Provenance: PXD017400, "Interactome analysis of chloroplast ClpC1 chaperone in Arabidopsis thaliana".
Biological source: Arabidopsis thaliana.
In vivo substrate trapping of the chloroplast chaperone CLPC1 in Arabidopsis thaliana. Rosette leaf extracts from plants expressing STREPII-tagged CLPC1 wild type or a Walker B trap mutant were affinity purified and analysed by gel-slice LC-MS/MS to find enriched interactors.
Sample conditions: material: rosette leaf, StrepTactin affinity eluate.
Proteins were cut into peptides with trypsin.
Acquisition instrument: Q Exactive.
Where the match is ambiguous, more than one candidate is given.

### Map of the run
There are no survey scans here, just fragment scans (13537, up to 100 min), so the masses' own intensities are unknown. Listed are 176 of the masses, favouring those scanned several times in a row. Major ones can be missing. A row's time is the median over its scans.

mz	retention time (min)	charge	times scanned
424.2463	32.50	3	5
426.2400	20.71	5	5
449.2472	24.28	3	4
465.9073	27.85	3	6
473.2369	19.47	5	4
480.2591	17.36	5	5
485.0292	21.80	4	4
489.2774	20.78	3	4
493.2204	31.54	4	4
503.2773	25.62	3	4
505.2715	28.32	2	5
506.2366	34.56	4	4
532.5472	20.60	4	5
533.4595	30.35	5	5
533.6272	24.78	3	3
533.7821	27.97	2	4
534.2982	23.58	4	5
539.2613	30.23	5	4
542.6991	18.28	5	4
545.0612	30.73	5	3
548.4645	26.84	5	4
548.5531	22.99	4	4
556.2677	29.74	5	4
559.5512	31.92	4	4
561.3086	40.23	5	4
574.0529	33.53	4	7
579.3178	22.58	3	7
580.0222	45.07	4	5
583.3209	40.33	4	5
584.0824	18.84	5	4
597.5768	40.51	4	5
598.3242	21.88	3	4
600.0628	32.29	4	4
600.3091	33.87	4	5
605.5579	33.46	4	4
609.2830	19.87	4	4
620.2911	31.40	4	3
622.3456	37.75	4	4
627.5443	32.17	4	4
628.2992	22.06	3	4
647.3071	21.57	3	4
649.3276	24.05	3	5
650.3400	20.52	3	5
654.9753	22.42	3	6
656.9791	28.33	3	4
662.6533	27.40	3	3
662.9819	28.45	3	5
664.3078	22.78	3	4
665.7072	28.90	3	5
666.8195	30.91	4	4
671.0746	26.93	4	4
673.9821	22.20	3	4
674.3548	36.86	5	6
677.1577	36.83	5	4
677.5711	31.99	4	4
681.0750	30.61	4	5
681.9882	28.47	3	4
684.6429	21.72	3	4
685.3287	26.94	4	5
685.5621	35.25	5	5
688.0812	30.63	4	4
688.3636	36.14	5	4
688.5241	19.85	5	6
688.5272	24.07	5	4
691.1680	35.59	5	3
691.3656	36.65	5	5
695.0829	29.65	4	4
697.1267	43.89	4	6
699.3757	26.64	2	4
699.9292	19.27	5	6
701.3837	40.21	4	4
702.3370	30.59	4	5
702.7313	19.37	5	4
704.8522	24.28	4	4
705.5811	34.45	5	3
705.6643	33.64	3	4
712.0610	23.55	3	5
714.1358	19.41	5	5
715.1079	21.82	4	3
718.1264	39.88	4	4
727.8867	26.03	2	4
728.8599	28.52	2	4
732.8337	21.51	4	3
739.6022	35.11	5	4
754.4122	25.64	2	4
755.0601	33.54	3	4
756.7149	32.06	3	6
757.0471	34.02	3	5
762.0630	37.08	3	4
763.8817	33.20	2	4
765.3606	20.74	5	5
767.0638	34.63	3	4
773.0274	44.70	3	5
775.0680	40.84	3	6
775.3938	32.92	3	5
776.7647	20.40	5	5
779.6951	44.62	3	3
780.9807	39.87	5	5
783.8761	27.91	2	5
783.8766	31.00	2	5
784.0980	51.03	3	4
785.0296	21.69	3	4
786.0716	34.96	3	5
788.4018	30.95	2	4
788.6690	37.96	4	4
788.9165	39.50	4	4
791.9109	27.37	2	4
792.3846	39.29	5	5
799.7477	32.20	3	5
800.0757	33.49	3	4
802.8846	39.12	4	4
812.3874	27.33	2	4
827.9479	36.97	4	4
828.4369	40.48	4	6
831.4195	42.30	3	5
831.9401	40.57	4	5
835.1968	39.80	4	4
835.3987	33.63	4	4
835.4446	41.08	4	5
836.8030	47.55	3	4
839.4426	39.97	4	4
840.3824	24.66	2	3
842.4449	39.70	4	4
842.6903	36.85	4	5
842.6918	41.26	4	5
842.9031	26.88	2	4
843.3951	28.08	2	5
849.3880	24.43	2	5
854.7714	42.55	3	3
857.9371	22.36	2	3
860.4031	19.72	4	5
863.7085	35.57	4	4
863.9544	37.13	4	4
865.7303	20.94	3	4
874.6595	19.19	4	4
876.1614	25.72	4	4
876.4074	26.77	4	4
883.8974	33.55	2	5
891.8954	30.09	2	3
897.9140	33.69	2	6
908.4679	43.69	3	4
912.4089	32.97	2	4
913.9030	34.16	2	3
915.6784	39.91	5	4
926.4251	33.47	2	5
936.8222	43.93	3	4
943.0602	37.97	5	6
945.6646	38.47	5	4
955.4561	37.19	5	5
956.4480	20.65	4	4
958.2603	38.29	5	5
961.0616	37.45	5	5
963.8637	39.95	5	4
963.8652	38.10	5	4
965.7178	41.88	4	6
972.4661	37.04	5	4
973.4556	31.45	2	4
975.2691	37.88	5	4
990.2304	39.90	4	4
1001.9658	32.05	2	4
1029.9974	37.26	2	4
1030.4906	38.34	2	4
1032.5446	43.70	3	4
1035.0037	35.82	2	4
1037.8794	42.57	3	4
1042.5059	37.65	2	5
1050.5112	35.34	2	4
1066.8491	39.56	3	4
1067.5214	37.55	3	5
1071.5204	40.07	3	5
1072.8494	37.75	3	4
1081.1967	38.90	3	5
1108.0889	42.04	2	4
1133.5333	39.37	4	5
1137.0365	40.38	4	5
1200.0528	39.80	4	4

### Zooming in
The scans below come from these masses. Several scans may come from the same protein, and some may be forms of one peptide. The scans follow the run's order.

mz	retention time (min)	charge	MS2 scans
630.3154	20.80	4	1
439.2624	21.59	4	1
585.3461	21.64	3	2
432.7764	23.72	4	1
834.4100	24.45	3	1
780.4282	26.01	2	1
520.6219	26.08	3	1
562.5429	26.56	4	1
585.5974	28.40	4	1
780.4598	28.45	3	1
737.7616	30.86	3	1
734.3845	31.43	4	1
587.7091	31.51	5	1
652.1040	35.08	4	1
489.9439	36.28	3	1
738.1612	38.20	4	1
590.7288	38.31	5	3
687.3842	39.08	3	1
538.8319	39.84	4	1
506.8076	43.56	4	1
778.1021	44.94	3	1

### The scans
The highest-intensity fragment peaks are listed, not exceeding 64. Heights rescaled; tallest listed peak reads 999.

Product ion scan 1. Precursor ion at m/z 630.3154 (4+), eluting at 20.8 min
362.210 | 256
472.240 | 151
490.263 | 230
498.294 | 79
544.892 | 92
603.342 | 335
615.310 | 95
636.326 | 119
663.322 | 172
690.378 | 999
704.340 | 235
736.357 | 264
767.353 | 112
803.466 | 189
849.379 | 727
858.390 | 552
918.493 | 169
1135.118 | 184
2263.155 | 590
Proposed peptides:
#1 QKLDVNKETGDNEEDISIQSQK (confidence 0.90)
Protein: Emb1703 (AXX17_At3g56080, A0A178VIL5)
Peak identities: [(490.263, "y4"), (603.342, "y5"), (690.378, "y6"), (803.466, "y7"), (918.493, "y8"), (736.357, "b13++"), (858.390, "b15++"), (663.322, "b12-NH3++"), (849.379, "b15-H2O++")]

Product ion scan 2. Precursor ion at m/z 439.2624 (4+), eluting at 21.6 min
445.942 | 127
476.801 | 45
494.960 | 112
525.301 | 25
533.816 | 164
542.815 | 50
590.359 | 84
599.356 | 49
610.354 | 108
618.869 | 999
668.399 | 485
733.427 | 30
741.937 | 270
Proposed peptides:
#1 TGLFVGLNKGHVVTRR (confidence 0.90)
Protein: Large ribosomal subunit protein eL36y (RPL36B, Q9M352) (or a close relative)
Peak identities: [(533.816, "y9++"), (590.359, "y10++"), (618.869, "y11++"), (668.399, "y12++"), (445.942, "y12+++"), (741.937, "y13++"), (494.960, "y13+++"), (525.301, "y9-NH3++"), (610.354, "y11-NH3++"), (733.427, "y13-NH3++")]

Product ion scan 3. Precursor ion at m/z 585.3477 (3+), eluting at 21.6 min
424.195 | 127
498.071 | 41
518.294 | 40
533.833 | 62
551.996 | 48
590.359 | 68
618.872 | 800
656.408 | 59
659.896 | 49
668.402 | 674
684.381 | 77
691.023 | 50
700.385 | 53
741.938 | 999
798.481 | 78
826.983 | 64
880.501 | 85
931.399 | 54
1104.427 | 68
Same neutral mass as scan 2, in a different charge state and at about the same time. Shared peaks include that scan's y10++, y11++, y12++ and y13++.
Proposed peptides:
#1 TGLFVGLNKGHVVTRR (confidence 0.90)
Protein: Large ribosomal subunit protein eL36y (RPL36B, Q9M352) (or a close relative)
Peak identities: [(590.359, "y10++"), (618.872, "y11++"), (668.402, "y12++"), (741.938, "y13++"), (798.481, "y14++"), (826.983, "y15++"), (518.294, "b5"), (659.896, "y12-NH3++")]

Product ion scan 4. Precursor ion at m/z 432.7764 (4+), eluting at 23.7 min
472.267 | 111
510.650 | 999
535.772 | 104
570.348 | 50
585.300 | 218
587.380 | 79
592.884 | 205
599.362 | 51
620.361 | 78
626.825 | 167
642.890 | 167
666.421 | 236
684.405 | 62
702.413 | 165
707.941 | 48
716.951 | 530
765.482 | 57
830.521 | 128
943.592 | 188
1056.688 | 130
Proposed peptides:
#1 VVPTFKILKDNKVVK (confidence 0.99)
Protein: Thioredoxin F1, chloroplastic (At3g02730, Q9XFH8) (or a close relative)
Peak identities: [(587.380, "y5"), (702.413, "y6"), (830.521, "y7"), (943.592, "y8"), (1056.688, "y9"), (592.884, "y10++"), (666.421, "y11++"), (716.951, "y12++"), (765.482, "y13++"), (510.650, "y13+++"), (684.405, "y6-H2O"), (707.941, "y12-H2O++")]

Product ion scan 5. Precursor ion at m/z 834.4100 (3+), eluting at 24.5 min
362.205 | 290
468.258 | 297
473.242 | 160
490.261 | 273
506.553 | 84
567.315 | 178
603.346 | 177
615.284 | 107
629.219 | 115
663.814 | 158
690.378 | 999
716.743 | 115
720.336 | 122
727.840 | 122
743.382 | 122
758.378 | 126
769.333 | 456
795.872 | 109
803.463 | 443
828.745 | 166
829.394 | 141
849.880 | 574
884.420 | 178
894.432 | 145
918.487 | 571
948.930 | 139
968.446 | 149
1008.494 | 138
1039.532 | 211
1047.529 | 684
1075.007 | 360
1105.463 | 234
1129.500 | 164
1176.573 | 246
Relative to scan 1, this peptide measures about 17.02 Da lighter. The peaks in common include scan 1's y4, y5, y6, y7 and y8. Shifted by that mass, divided by the ion's charge: that scan's b13++ to 727.840, b15++ to 849.880.
Proposed peptides:
#1 [Gln->pyro-Glu]-QKLDVNKETGDNEEDISIQSQK (confidence 0.99)
Protein: Emb1703 (AXX17_At3g56080, A0A178VIL5)
Peak identities: [(362.205, "y3"), (490.261, "y4"), (603.346, "y5"), (690.378, "y6"), (803.463, "y7"), (918.487, "y8"), (1047.529, "y9"), (1176.573, "y10"), (1075.007, "y19++"), (567.315, "b5"), (1039.532, "b9"), (727.840, "b13++"), (849.880, "b15++")]

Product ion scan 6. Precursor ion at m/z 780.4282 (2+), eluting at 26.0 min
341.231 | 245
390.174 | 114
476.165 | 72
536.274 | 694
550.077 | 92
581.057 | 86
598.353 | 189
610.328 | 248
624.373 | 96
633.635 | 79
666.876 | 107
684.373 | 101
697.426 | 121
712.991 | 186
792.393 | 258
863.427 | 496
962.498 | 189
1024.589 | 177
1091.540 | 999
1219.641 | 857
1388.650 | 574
Proposed peptides:
#1 NLIKEVAGQAPYEK (confidence 0.90)
Protein: Large ribosomal subunit protein eL36y (RPL36B, Q9M352) (or a close relative)
Peak identities: [(536.274, "y4"), (792.393, "y7"), (863.427, "y8"), (962.498, "y9"), (1091.540, "y10"), (1219.641, "y11"), (610.328, "y11++"), (598.353, "b5"), (697.426, "b6"), (1024.589, "b10")]

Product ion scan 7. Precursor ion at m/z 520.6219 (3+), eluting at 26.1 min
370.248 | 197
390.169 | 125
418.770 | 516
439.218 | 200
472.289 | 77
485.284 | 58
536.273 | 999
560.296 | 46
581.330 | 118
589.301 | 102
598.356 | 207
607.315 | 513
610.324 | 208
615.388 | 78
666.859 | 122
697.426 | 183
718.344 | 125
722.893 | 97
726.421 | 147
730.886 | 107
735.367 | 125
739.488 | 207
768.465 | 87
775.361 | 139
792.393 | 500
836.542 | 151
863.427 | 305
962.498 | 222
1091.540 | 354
The same neutral mass as scan 6, at another charge and at about the same time. The peaks in common include that scan's b5, b6, y4, y7, y8, y9, y10 and y11++.
Proposed peptides:
#1 NLIKEVAGQAPYEK (confidence 0.99)
Protein: Large ribosomal subunit protein eL36y (RPL36B, Q9M352) (or a close relative)
Peak identities: [(439.218, "y3"), (536.273, "y4"), (607.315, "y5"), (735.367, "y6"), (792.393, "y7"), (863.427, "y8"), (962.498, "y9"), (1091.540, "y10"), (610.324, "y11++"), (666.859, "y12++"), (598.356, "b5"), (697.426, "b6"), (768.465, "b7"), (589.301, "y5-H2O"), (718.344, "y6-NH3"), (775.361, "y7-NH3"), (581.330, "b5-NH3"), (390.169, "internal PYE")]

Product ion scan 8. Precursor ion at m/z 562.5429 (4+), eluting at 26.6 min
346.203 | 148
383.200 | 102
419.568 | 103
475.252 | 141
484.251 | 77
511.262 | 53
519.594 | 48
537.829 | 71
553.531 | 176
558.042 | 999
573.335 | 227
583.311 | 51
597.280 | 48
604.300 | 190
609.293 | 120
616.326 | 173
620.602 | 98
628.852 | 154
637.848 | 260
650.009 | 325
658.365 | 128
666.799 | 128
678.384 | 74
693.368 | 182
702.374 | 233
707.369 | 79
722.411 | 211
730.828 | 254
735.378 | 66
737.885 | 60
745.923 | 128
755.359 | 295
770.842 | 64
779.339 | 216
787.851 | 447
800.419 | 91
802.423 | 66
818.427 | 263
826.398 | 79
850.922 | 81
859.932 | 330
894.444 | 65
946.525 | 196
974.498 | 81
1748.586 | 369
Proposed peptides:
#1 EGITKDEAEEAKKTLEEAGAK (confidence 0.99)
Protein: Large ribosomal subunit protein bL12cz (RPL12A, P36210) (or a close relative)
Peak identities: [(346.203, "y4"), (475.252, "y5"), (604.300, "y6"), (818.427, "y8"), (946.525, "y9"), (573.335, "y11++"), (637.848, "y12++"), (702.374, "y13++"), (737.885, "y14++"), (802.423, "y15++"), (859.932, "y16++"), (616.326, "y17+++"), (974.498, "y18++"), (650.009, "y18+++"), (800.419, "y8-H2O"), (628.852, "y12-H2O++"), (693.368, "y13-H2O++"), (850.922, "y16-H2O++"), (383.200, "b4-H2O"), (755.359, "b7-H2O"), (826.398, "b8-H2O"), (558.042, "p-H2O++++")]

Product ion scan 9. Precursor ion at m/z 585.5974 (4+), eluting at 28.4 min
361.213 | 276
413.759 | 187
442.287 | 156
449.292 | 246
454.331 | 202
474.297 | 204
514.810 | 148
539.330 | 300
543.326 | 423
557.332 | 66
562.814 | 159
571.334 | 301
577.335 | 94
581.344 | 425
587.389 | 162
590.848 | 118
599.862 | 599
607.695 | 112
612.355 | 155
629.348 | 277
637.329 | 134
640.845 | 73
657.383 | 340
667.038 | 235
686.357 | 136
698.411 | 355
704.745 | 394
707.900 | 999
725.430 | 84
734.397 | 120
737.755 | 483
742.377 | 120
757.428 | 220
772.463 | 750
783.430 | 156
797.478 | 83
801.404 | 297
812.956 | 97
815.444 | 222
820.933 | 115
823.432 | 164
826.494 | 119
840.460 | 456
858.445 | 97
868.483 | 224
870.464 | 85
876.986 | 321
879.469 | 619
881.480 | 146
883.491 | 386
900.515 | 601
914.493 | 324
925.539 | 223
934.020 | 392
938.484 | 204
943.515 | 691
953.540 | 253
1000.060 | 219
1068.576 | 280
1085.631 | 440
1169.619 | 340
Proposed peptides:
#1 KVILKEDVTDLGKQGQLLDVK (confidence 0.99)
Protein: Large ribosomal subunit protein bL9c (RPL9, P25864)
Peak identities: [(361.213, "y3"), (474.297, "y4"), (772.463, "y7"), (900.515, "y8"), (514.810, "y9++"), (1085.631, "y10"), (543.326, "y10++"), (599.862, "y11++"), (657.383, "y12++"), (707.900, "y13++"), (757.428, "y14++"), (879.469, "y16++"), (943.515, "y17++"), (629.348, "y17+++"), (1000.060, "y18++"), (667.038, "y18+++"), (704.745, "y19+++"), (737.755, "y20+++"), (454.331, "b4"), (826.494, "b7"), (413.759, "b7++"), (571.334, "b10++"), (812.956, "b15++"), (876.986, "b16++"), (698.411, "y6-NH3"), (883.491, "y8-NH3"), (590.848, "y11-H2O++"), (870.464, "y16-H2O++"), (562.814, "b10-NH3++"), (868.483, "b16-NH3++"), (581.344, "p-NH3++++")]

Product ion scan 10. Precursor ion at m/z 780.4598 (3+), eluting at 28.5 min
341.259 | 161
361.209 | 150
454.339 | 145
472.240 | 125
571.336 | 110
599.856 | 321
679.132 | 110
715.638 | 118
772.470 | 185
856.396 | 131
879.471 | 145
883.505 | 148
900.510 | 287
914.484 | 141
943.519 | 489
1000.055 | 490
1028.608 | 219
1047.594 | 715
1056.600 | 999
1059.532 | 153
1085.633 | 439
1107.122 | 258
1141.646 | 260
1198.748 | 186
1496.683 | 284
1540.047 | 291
Same neutral mass as scan 9, in a different charge state and at about the same time. Shared peaks include scan 9's y3, y7, y8, y10, y11++, y16++, y17++ and y18++.
Proposed peptides:
#1 KVILKEDVTDLGKQGQLLDVK (confidence 0.99)
Protein: Large ribosomal subunit protein bL9c (RPL9, P25864)
Peak identities: [(361.209, "y3"), (772.470, "y7"), (900.510, "y8"), (1028.608, "y9"), (1085.633, "y10"), (599.856, "y11++"), (879.471, "y16++"), (943.519, "y17++"), (1000.055, "y18++"), (1056.600, "y19++"), (341.259, "b3"), (454.339, "b4"), (1141.646, "b10"), (571.336, "b10++"), (1047.594, "b19++"), (883.505, "y8-NH3"), (472.240, "internal KEDV")]

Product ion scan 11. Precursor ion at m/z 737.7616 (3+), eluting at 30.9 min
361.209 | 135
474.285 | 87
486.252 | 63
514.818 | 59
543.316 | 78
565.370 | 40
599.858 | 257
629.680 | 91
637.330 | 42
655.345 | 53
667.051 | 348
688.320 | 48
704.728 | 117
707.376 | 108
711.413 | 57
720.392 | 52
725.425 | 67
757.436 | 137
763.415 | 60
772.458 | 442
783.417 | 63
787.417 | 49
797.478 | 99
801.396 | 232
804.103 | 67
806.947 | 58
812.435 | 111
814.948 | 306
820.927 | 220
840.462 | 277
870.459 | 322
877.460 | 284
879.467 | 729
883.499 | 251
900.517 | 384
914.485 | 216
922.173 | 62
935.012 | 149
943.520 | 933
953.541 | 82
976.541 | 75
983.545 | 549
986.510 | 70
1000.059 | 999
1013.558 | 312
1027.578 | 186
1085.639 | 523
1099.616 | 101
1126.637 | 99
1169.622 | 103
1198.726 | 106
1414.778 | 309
Against scan 10, the neutral mass is about 128.09 Da lighter. The peaks in common include scan 10's y3, y7, y8, y10, y11++, y16++, y17++ and y18++. Shifted by that mass, divided by the ion's charge: scan 10's b10 to 1013.558 (b9 here), b19++ to 983.545 (b18++ here).
Proposed peptides:
#1 VILKEDVTDLGKQGQLLDVK (confidence 0.99)
Protein: Large ribosomal subunit protein bL9c (RPL9, P25864)
Peak identities: [(361.209, "y3"), (474.285, "y4"), (772.458, "y7"), (900.517, "y8"), (514.818, "y9++"), (1085.639, "y10"), (543.316, "y10++"), (1198.726, "y11"), (599.858, "y11++"), (1414.778, "y13"), (757.436, "y14++"), (814.948, "y15++"), (879.467, "y16++"), (943.520, "y17++"), (1000.059, "y18++"), (797.478, "b7"), (1013.558, "b9"), (1126.637, "b10"), (983.545, "b18++"), (883.499, "y8-NH3"), (870.459, "y16-H2O++"), (935.012, "y17-NH3++"), (565.370, "b5-H2O"), (711.413, "b13-H2O++")]

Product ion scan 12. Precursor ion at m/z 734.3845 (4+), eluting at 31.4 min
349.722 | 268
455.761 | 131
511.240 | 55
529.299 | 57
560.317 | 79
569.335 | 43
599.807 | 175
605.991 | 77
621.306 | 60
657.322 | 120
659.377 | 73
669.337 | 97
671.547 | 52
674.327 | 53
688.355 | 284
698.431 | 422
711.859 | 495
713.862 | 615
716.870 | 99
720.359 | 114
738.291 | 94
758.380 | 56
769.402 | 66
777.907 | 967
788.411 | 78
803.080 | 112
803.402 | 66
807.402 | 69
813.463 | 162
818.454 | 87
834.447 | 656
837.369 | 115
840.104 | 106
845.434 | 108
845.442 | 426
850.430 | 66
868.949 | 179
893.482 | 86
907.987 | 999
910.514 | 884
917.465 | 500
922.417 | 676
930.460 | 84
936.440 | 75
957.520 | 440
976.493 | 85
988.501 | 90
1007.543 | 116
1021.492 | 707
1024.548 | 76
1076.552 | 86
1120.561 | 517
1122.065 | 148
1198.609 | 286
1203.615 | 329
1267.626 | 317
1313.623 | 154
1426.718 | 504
Proposed peptides:
#1 ALSEKYDDVVFLKLDC[Propionamide]NPDNRPLAK (confidence 0.90)
Protein: Thioredoxin F1, chloroplastic (At3g02730, Q9XFH8)
Peak identities: [(698.431, "y6"), (349.722, "y6++"), (813.463, "y7"), (910.514, "y8"), (455.761, "y8++"), (1024.548, "y9"), (1198.609, "y10"), (599.807, "y10++"), (1313.623, "y11"), (657.322, "y11++"), (1426.718, "y12"), (713.862, "y12++"), (777.907, "y13++"), (834.447, "y14++"), (907.987, "y15++"), (957.520, "y16++"), (1122.065, "y19++"), (1203.615, "y20++"), (845.442, "y21+++"), (917.465, "y23+++"), (688.355, "y23++++"), (529.299, "b5"), (807.402, "b7"), (922.417, "b8"), (1021.492, "b9"), (511.240, "b9++"), (1120.561, "b10"), (1267.626, "b11"), (868.949, "b15++"), (893.482, "y8-NH3"), (1007.543, "y9-NH3"), (769.402, "y13-NH3++")]

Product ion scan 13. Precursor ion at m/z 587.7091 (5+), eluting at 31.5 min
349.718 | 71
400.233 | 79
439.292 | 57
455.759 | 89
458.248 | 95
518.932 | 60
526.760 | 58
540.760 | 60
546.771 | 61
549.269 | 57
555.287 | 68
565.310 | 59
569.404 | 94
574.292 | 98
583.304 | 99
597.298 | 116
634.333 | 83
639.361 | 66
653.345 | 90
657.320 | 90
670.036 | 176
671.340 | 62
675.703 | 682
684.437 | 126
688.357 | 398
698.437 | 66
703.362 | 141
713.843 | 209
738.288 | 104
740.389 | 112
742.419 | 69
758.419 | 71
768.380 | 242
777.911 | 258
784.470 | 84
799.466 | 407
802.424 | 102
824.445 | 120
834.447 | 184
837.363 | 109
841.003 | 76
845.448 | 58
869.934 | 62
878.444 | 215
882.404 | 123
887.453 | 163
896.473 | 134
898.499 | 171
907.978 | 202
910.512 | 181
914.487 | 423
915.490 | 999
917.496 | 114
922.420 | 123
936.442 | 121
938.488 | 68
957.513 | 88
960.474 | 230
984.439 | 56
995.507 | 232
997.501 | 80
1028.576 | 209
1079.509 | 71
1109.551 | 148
Proposed peptides:
#1 ALSEKYDDVVFLKLDC[Propionamide]NPDNRPLAK (confidence 0.35)
#2 something unlisted (confidence 0.65)
Protein: Thioredoxin F1, chloroplastic (At3g02730, Q9XFH8), if the peptide is right
Peak identities: [(698.437, "y6"), (349.718, "y6++"), (910.512, "y8"), (455.759, "y8++"), (657.320, "y11++"), (777.911, "y13++"), (518.932, "y13+++"), (834.447, "y14++"), (907.978, "y15++"), (957.513, "y16++"), (845.448, "y21+++"), (922.420, "b8"), (802.424, "b14-H2O++")]

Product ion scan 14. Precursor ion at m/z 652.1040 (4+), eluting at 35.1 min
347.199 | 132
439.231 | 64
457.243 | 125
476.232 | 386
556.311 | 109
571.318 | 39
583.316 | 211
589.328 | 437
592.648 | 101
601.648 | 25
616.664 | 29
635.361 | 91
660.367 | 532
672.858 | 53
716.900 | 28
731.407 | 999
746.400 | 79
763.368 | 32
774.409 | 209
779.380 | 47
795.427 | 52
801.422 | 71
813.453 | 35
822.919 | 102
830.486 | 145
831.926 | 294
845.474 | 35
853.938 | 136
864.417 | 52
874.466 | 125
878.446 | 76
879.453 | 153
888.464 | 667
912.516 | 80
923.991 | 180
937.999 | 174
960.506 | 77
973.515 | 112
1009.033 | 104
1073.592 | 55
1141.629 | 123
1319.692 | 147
Proposed peptides:
#1 DNKVVKEVTGAKYDDLVAAIETAR (confidence 0.99)
Protein: Thioredoxin F1, chloroplastic (At3g02730, Q9XFH8)
Peak identities: [(347.199, "y3"), (589.328, "y5"), (660.367, "y6"), (731.407, "y7"), (830.486, "y8"), (457.243, "b4"), (556.311, "b5"), (813.453, "b7"), (912.516, "b8"), (1141.629, "b11"), (571.318, "b11++"), (635.361, "b12++"), (716.900, "b13++"), (774.409, "b14++"), (831.926, "b15++"), (888.464, "b16++"), (592.648, "b16+++"), (937.999, "b17++"), (973.515, "b18++"), (1009.033, "b19++"), (439.231, "b4-H2O"), (795.427, "b7-H2O"), (822.919, "b15-H2O++"), (879.453, "b16-H2O++")]

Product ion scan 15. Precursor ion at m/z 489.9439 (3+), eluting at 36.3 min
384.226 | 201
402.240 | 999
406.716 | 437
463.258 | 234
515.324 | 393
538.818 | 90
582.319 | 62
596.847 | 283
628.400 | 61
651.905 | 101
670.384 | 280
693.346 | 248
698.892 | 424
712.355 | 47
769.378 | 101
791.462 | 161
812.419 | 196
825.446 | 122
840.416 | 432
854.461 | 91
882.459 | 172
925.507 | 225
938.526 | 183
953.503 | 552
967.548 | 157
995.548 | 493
Proposed peptides:
#1 AGFFRNFLLPTGK (confidence 0.99)
Protein: Large ribosomal subunit protein bL9c (RPL9, P25864)
Peak identities: [(402.240, "y4"), (515.324, "y5"), (628.400, "y6"), (596.847, "y10++"), (670.384, "y11++"), (698.892, "y12++"), (693.346, "b6"), (840.416, "b7"), (953.503, "b8"), (582.319, "b10++"), (384.226, "y4-H2O"), (812.419, "a7"), (925.507, "a8")]

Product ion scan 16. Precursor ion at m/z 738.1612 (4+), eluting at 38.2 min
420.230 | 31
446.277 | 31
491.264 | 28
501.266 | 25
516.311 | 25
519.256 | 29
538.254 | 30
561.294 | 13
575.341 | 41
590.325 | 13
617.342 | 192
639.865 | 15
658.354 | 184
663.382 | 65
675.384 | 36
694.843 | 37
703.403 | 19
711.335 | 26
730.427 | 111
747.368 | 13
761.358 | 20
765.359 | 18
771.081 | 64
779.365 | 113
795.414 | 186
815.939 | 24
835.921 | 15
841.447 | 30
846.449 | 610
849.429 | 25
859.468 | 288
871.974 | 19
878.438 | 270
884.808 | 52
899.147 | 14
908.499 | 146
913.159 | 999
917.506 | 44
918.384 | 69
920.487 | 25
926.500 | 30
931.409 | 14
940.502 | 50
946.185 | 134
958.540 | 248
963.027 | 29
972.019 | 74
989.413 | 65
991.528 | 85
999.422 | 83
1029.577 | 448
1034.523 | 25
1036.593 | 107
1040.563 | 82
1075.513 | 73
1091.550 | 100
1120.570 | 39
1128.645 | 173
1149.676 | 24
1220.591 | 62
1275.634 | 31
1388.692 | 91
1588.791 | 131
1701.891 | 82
Proposed peptides:
#1 LVSLPEIRETGEYIAELKLHPDVTAR (confidence 0.99)
Protein: Large ribosomal subunit protein bL9c (RPL9, P25864)
Peak identities: [(446.277, "y4"), (561.294, "y5"), (658.354, "y6"), (795.414, "y7"), (908.499, "y8"), (1036.593, "y9"), (1149.676, "y10"), (575.341, "y10++"), (639.865, "y11++"), (675.384, "y12++"), (771.081, "y20+++"), (846.449, "y22+++"), (913.159, "y24+++"), (946.185, "y25+++")]
Looks chimeric with: GSGFVAVEIPFTPR, 2+, precursor 738.90. Ions: b6 519.256, y5 617.342, y6 730.427, b8 747.368, y7 859.468, y8 958.540, y9 1029.577, y10 1128.645

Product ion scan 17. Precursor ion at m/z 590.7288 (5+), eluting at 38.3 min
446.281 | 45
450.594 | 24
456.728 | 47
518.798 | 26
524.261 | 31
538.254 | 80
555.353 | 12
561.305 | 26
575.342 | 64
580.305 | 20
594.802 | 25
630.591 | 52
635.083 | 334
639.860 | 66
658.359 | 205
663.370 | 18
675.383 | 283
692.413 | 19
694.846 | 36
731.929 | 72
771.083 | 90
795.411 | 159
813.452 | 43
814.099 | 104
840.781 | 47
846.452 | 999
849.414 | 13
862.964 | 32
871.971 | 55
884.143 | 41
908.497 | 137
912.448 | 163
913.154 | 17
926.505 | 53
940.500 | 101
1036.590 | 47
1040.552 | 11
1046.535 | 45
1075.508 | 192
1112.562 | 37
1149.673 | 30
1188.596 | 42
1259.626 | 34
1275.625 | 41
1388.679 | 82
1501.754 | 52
The same neutral mass as scan 16, in a different charge state and at about the same time. Shared peaks include scan 16's y9, y10, y10++, y11++, y12++, y20+++, y22+++ and y24+++.
Proposed peptides:
#1 LVSLPEIRETGEYIAELKLHPDVTAR (confidence 0.99)
Protein: Large ribosomal subunit protein bL9c (RPL9, P25864)
Peak identities: [(561.305, "y5"), (658.359, "y6"), (795.411, "y7"), (908.497, "y8"), (1036.590, "y9"), (518.798, "y9++"), (1149.673, "y10"), (575.342, "y10++"), (639.860, "y11++"), (675.383, "y12++"), (450.594, "y12+++"), (731.929, "y13++"), (813.452, "y14++"), (771.083, "y20+++"), (814.099, "y21+++"), (846.452, "y22+++"), (884.143, "y23+++"), (913.154, "y24+++")]

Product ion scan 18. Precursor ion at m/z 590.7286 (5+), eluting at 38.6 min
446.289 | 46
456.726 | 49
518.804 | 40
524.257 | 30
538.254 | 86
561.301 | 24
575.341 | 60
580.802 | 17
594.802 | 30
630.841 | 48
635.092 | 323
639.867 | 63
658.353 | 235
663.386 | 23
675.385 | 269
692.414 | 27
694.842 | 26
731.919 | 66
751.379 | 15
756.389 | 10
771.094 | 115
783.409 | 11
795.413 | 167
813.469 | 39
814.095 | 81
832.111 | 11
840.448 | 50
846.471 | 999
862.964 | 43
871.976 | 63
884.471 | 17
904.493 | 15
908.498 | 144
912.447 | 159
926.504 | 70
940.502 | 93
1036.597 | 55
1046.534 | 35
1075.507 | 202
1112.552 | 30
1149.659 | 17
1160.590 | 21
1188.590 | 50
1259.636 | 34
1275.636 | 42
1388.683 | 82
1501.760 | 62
Same precursor as scan 17 and at about the same time. Shared peaks include that scan's y10, y10++, y11++, y12++, y13++, y14++, y20+++ and y21+++.
Proposed peptides:
#1 LVSLPEIRETGEYIAELKLHPDVTAR (confidence 0.90)
Protein: Large ribosomal subunit protein bL9c (RPL9, P25864)
Peak identities: [(561.301, "y5"), (658.353, "y6"), (795.413, "y7"), (908.498, "y8"), (1036.597, "y9"), (518.804, "y9++"), (1149.659, "y10"), (575.341, "y10++"), (639.867, "y11++"), (675.385, "y12++"), (731.919, "y13++"), (813.469, "y14++"), (771.094, "y20+++"), (814.095, "y21+++")]

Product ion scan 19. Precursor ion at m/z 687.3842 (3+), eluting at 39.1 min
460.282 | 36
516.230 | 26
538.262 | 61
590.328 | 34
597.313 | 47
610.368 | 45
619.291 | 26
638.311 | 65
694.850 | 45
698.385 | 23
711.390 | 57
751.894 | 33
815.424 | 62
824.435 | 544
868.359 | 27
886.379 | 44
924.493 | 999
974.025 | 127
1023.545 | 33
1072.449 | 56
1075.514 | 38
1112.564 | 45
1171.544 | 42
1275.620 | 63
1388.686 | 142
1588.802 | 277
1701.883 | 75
Proposed peptides:
#1 LVSLPEIRETGEYIAELK (confidence 0.90)
Protein: Large ribosomal subunit protein bL9c (RPL9, P25864)
Peak identities: [(460.282, "y4"), (1023.545, "y9"), (711.390, "y12++"), (824.435, "y14++"), (924.493, "y16++"), (974.025, "y17++"), (815.424, "y14-H2O++")]

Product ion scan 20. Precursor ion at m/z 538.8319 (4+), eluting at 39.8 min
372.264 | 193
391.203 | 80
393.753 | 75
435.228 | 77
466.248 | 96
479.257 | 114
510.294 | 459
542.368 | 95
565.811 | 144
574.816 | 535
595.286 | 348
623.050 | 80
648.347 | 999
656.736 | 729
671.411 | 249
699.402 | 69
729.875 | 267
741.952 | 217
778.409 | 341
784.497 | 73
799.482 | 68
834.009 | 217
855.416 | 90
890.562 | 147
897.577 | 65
Proposed peptides:
#1 ALTSLALKEAKELIEGLPKK (confidence 0.99)
Protein: Large ribosomal subunit protein bL12cz (RPL12A, P36210) (or a close relative)
Peak identities: [(372.264, "y3"), (542.368, "y5"), (671.411, "y6"), (784.497, "y7"), (897.577, "y8"), (741.952, "y13++"), (834.009, "y15++"), (890.562, "y16++"), (623.050, "y17+++"), (656.736, "y18+++")]

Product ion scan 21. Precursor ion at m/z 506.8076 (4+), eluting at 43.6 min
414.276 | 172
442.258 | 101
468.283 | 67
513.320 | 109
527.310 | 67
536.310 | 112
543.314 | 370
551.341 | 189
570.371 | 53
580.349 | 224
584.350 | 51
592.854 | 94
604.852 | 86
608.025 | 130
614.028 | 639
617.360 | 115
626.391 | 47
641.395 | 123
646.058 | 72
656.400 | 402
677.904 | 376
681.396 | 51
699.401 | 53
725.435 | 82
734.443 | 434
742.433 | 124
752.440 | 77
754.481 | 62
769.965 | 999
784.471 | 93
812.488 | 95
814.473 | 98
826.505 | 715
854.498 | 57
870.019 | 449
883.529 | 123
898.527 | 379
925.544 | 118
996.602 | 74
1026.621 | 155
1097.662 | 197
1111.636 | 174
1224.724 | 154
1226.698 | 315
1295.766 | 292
Relative to scan 20, the neutral mass is about 128.10 Da lighter. Shifted by that mass, divided by the ion's charge: scan 20's y5 to 414.276 (y4 here), y6 to 543.314 (y5 here), y7 to 656.400 (y6 here), y13++ to 677.904 (y12++ here), y15++ to 769.965 (y14++ here).
Proposed peptides:
#1 ALTSLALKEAKELIEGLPK (confidence 0.99)
Protein: Large ribosomal subunit protein bL12cz (RPL12A, P36210) (or a close relative)
Peak identities: [(414.276, "y4"), (543.314, "y5"), (656.400, "y6"), (898.527, "y8"), (1026.621, "y9"), (1097.662, "y10"), (1226.698, "y11"), (677.904, "y12++"), (734.443, "y13++"), (769.965, "y14++"), (826.505, "y15++"), (551.341, "y15+++"), (870.019, "y16++"), (580.349, "y16+++"), (614.028, "y17+++"), (604.852, "y11-H2O++"), (725.435, "y13-H2O++"), (468.283, "b5-H2O")]

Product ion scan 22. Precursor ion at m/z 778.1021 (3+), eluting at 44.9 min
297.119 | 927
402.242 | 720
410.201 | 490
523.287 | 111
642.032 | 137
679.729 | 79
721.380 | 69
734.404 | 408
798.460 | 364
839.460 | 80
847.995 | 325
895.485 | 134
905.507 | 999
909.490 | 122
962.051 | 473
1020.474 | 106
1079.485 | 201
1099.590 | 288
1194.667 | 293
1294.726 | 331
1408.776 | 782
Proposed peptides:
#1 [Gln->pyro-Glu]-QGQLLDVKAGFFRNFLLPTGK (confidence 0.90)
Protein: Large ribosomal subunit protein bL9c (RPL9, P25864)
Peak identities: [(402.242, "y4"), (734.404, "y13++"), (798.460, "y14++"), (847.995, "y15++"), (905.507, "y16++"), (962.051, "y17++"), (297.119, "b3"), (410.201, "b4"), (523.287, "b5"), (909.490, "b16++")]

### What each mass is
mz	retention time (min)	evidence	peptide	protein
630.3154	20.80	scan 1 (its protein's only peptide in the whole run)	QKLDVNKETGDNEEDISIQSQK	Emb1703 (A0A178VIL5) (rests on one peptide)
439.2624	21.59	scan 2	TGLFVGLNKGHVVTRR	RPL36B (or a close relative)
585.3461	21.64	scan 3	TGLFVGLNKGHVVTRR	RPL36B (or a close relative)
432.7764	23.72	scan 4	VVPTFKILKDNKVVK	At3g02730 (or a close relative)
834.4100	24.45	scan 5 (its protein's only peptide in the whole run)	[Gln->pyro-Glu]-QKLDVNKETGDNEEDISIQSQK	Emb1703 (A0A178VIL5) (rests on one peptide)
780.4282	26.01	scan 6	NLIKEVAGQAPYEK	RPL36B (or a close relative)
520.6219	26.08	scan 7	NLIKEVAGQAPYEK	RPL36B (or a close relative)
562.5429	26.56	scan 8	EGITKDEAEEAKKTLEEAGAK	RPL12A (or a close relative)
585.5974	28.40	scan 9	KVILKEDVTDLGKQGQLLDVK	RPL9
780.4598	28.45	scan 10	KVILKEDVTDLGKQGQLLDVK	RPL9
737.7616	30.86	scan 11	VILKEDVTDLGKQGQLLDVK	RPL9
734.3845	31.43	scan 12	ALSEKYDDVVFLKLDC[Propionamide]NPDNRPLAK	At3g02730
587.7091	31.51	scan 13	ALSEKYDDVVFLKLDC[Propionamide]NPDNRPLAK (only a guess)	At3g02730, if the peptide is right
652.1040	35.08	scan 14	DNKVVKEVTGAKYDDLVAAIETAR	At3g02730
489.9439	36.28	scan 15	AGFFRNFLLPTGK	RPL9
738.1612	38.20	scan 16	LVSLPEIRETGEYIAELKLHPDVTAR	RPL9
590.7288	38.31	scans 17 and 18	LVSLPEIRETGEYIAELKLHPDVTAR	RPL9
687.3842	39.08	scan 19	LVSLPEIRETGEYIAELK	RPL9
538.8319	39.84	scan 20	ALTSLALKEAKELIEGLPKK	RPL12A (or a close relative)
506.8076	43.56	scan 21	ALTSLALKEAKELIEGLPK	RPL12A (or a close relative)
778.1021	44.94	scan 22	[Gln->pyro-Glu]-QGQLLDVKAGFFRNFLLPTGK	RPL9

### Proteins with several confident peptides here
- Scans 2, 3, 6 and 7: 2 peptides of Large ribosomal subunit protein eL36y (RPL36B, Q9M352). These scans cover residues 8-23 and 45-58 of its 112 residues. Each could also come from a close relative.
- Scans 4, 12 and 14: 3 peptides of Thioredoxin F1, chloroplastic (At3g02730, Q9XFH8). These scans cover residues 111-135 and 141-173 of its 178 residues. 1 of the peptides could also come from a close relative. Scan 13 may belong here too.
- Scans 8, 20 and 21: 3 peptides of Large ribosomal subunit protein bL12cz (RPL12A, P36210). These scans cover residues 145-164 and 167-187 of its 191 residues. Each could also come from a close relative.
- Scans 9, 10, 11, 15, 16, 17, 18, 19 and 22: 6 peptides of Large ribosomal subunit protein bL9c (RPL9, P25864). These scans cover residues 51-84 and 164-189 of its 197 residues.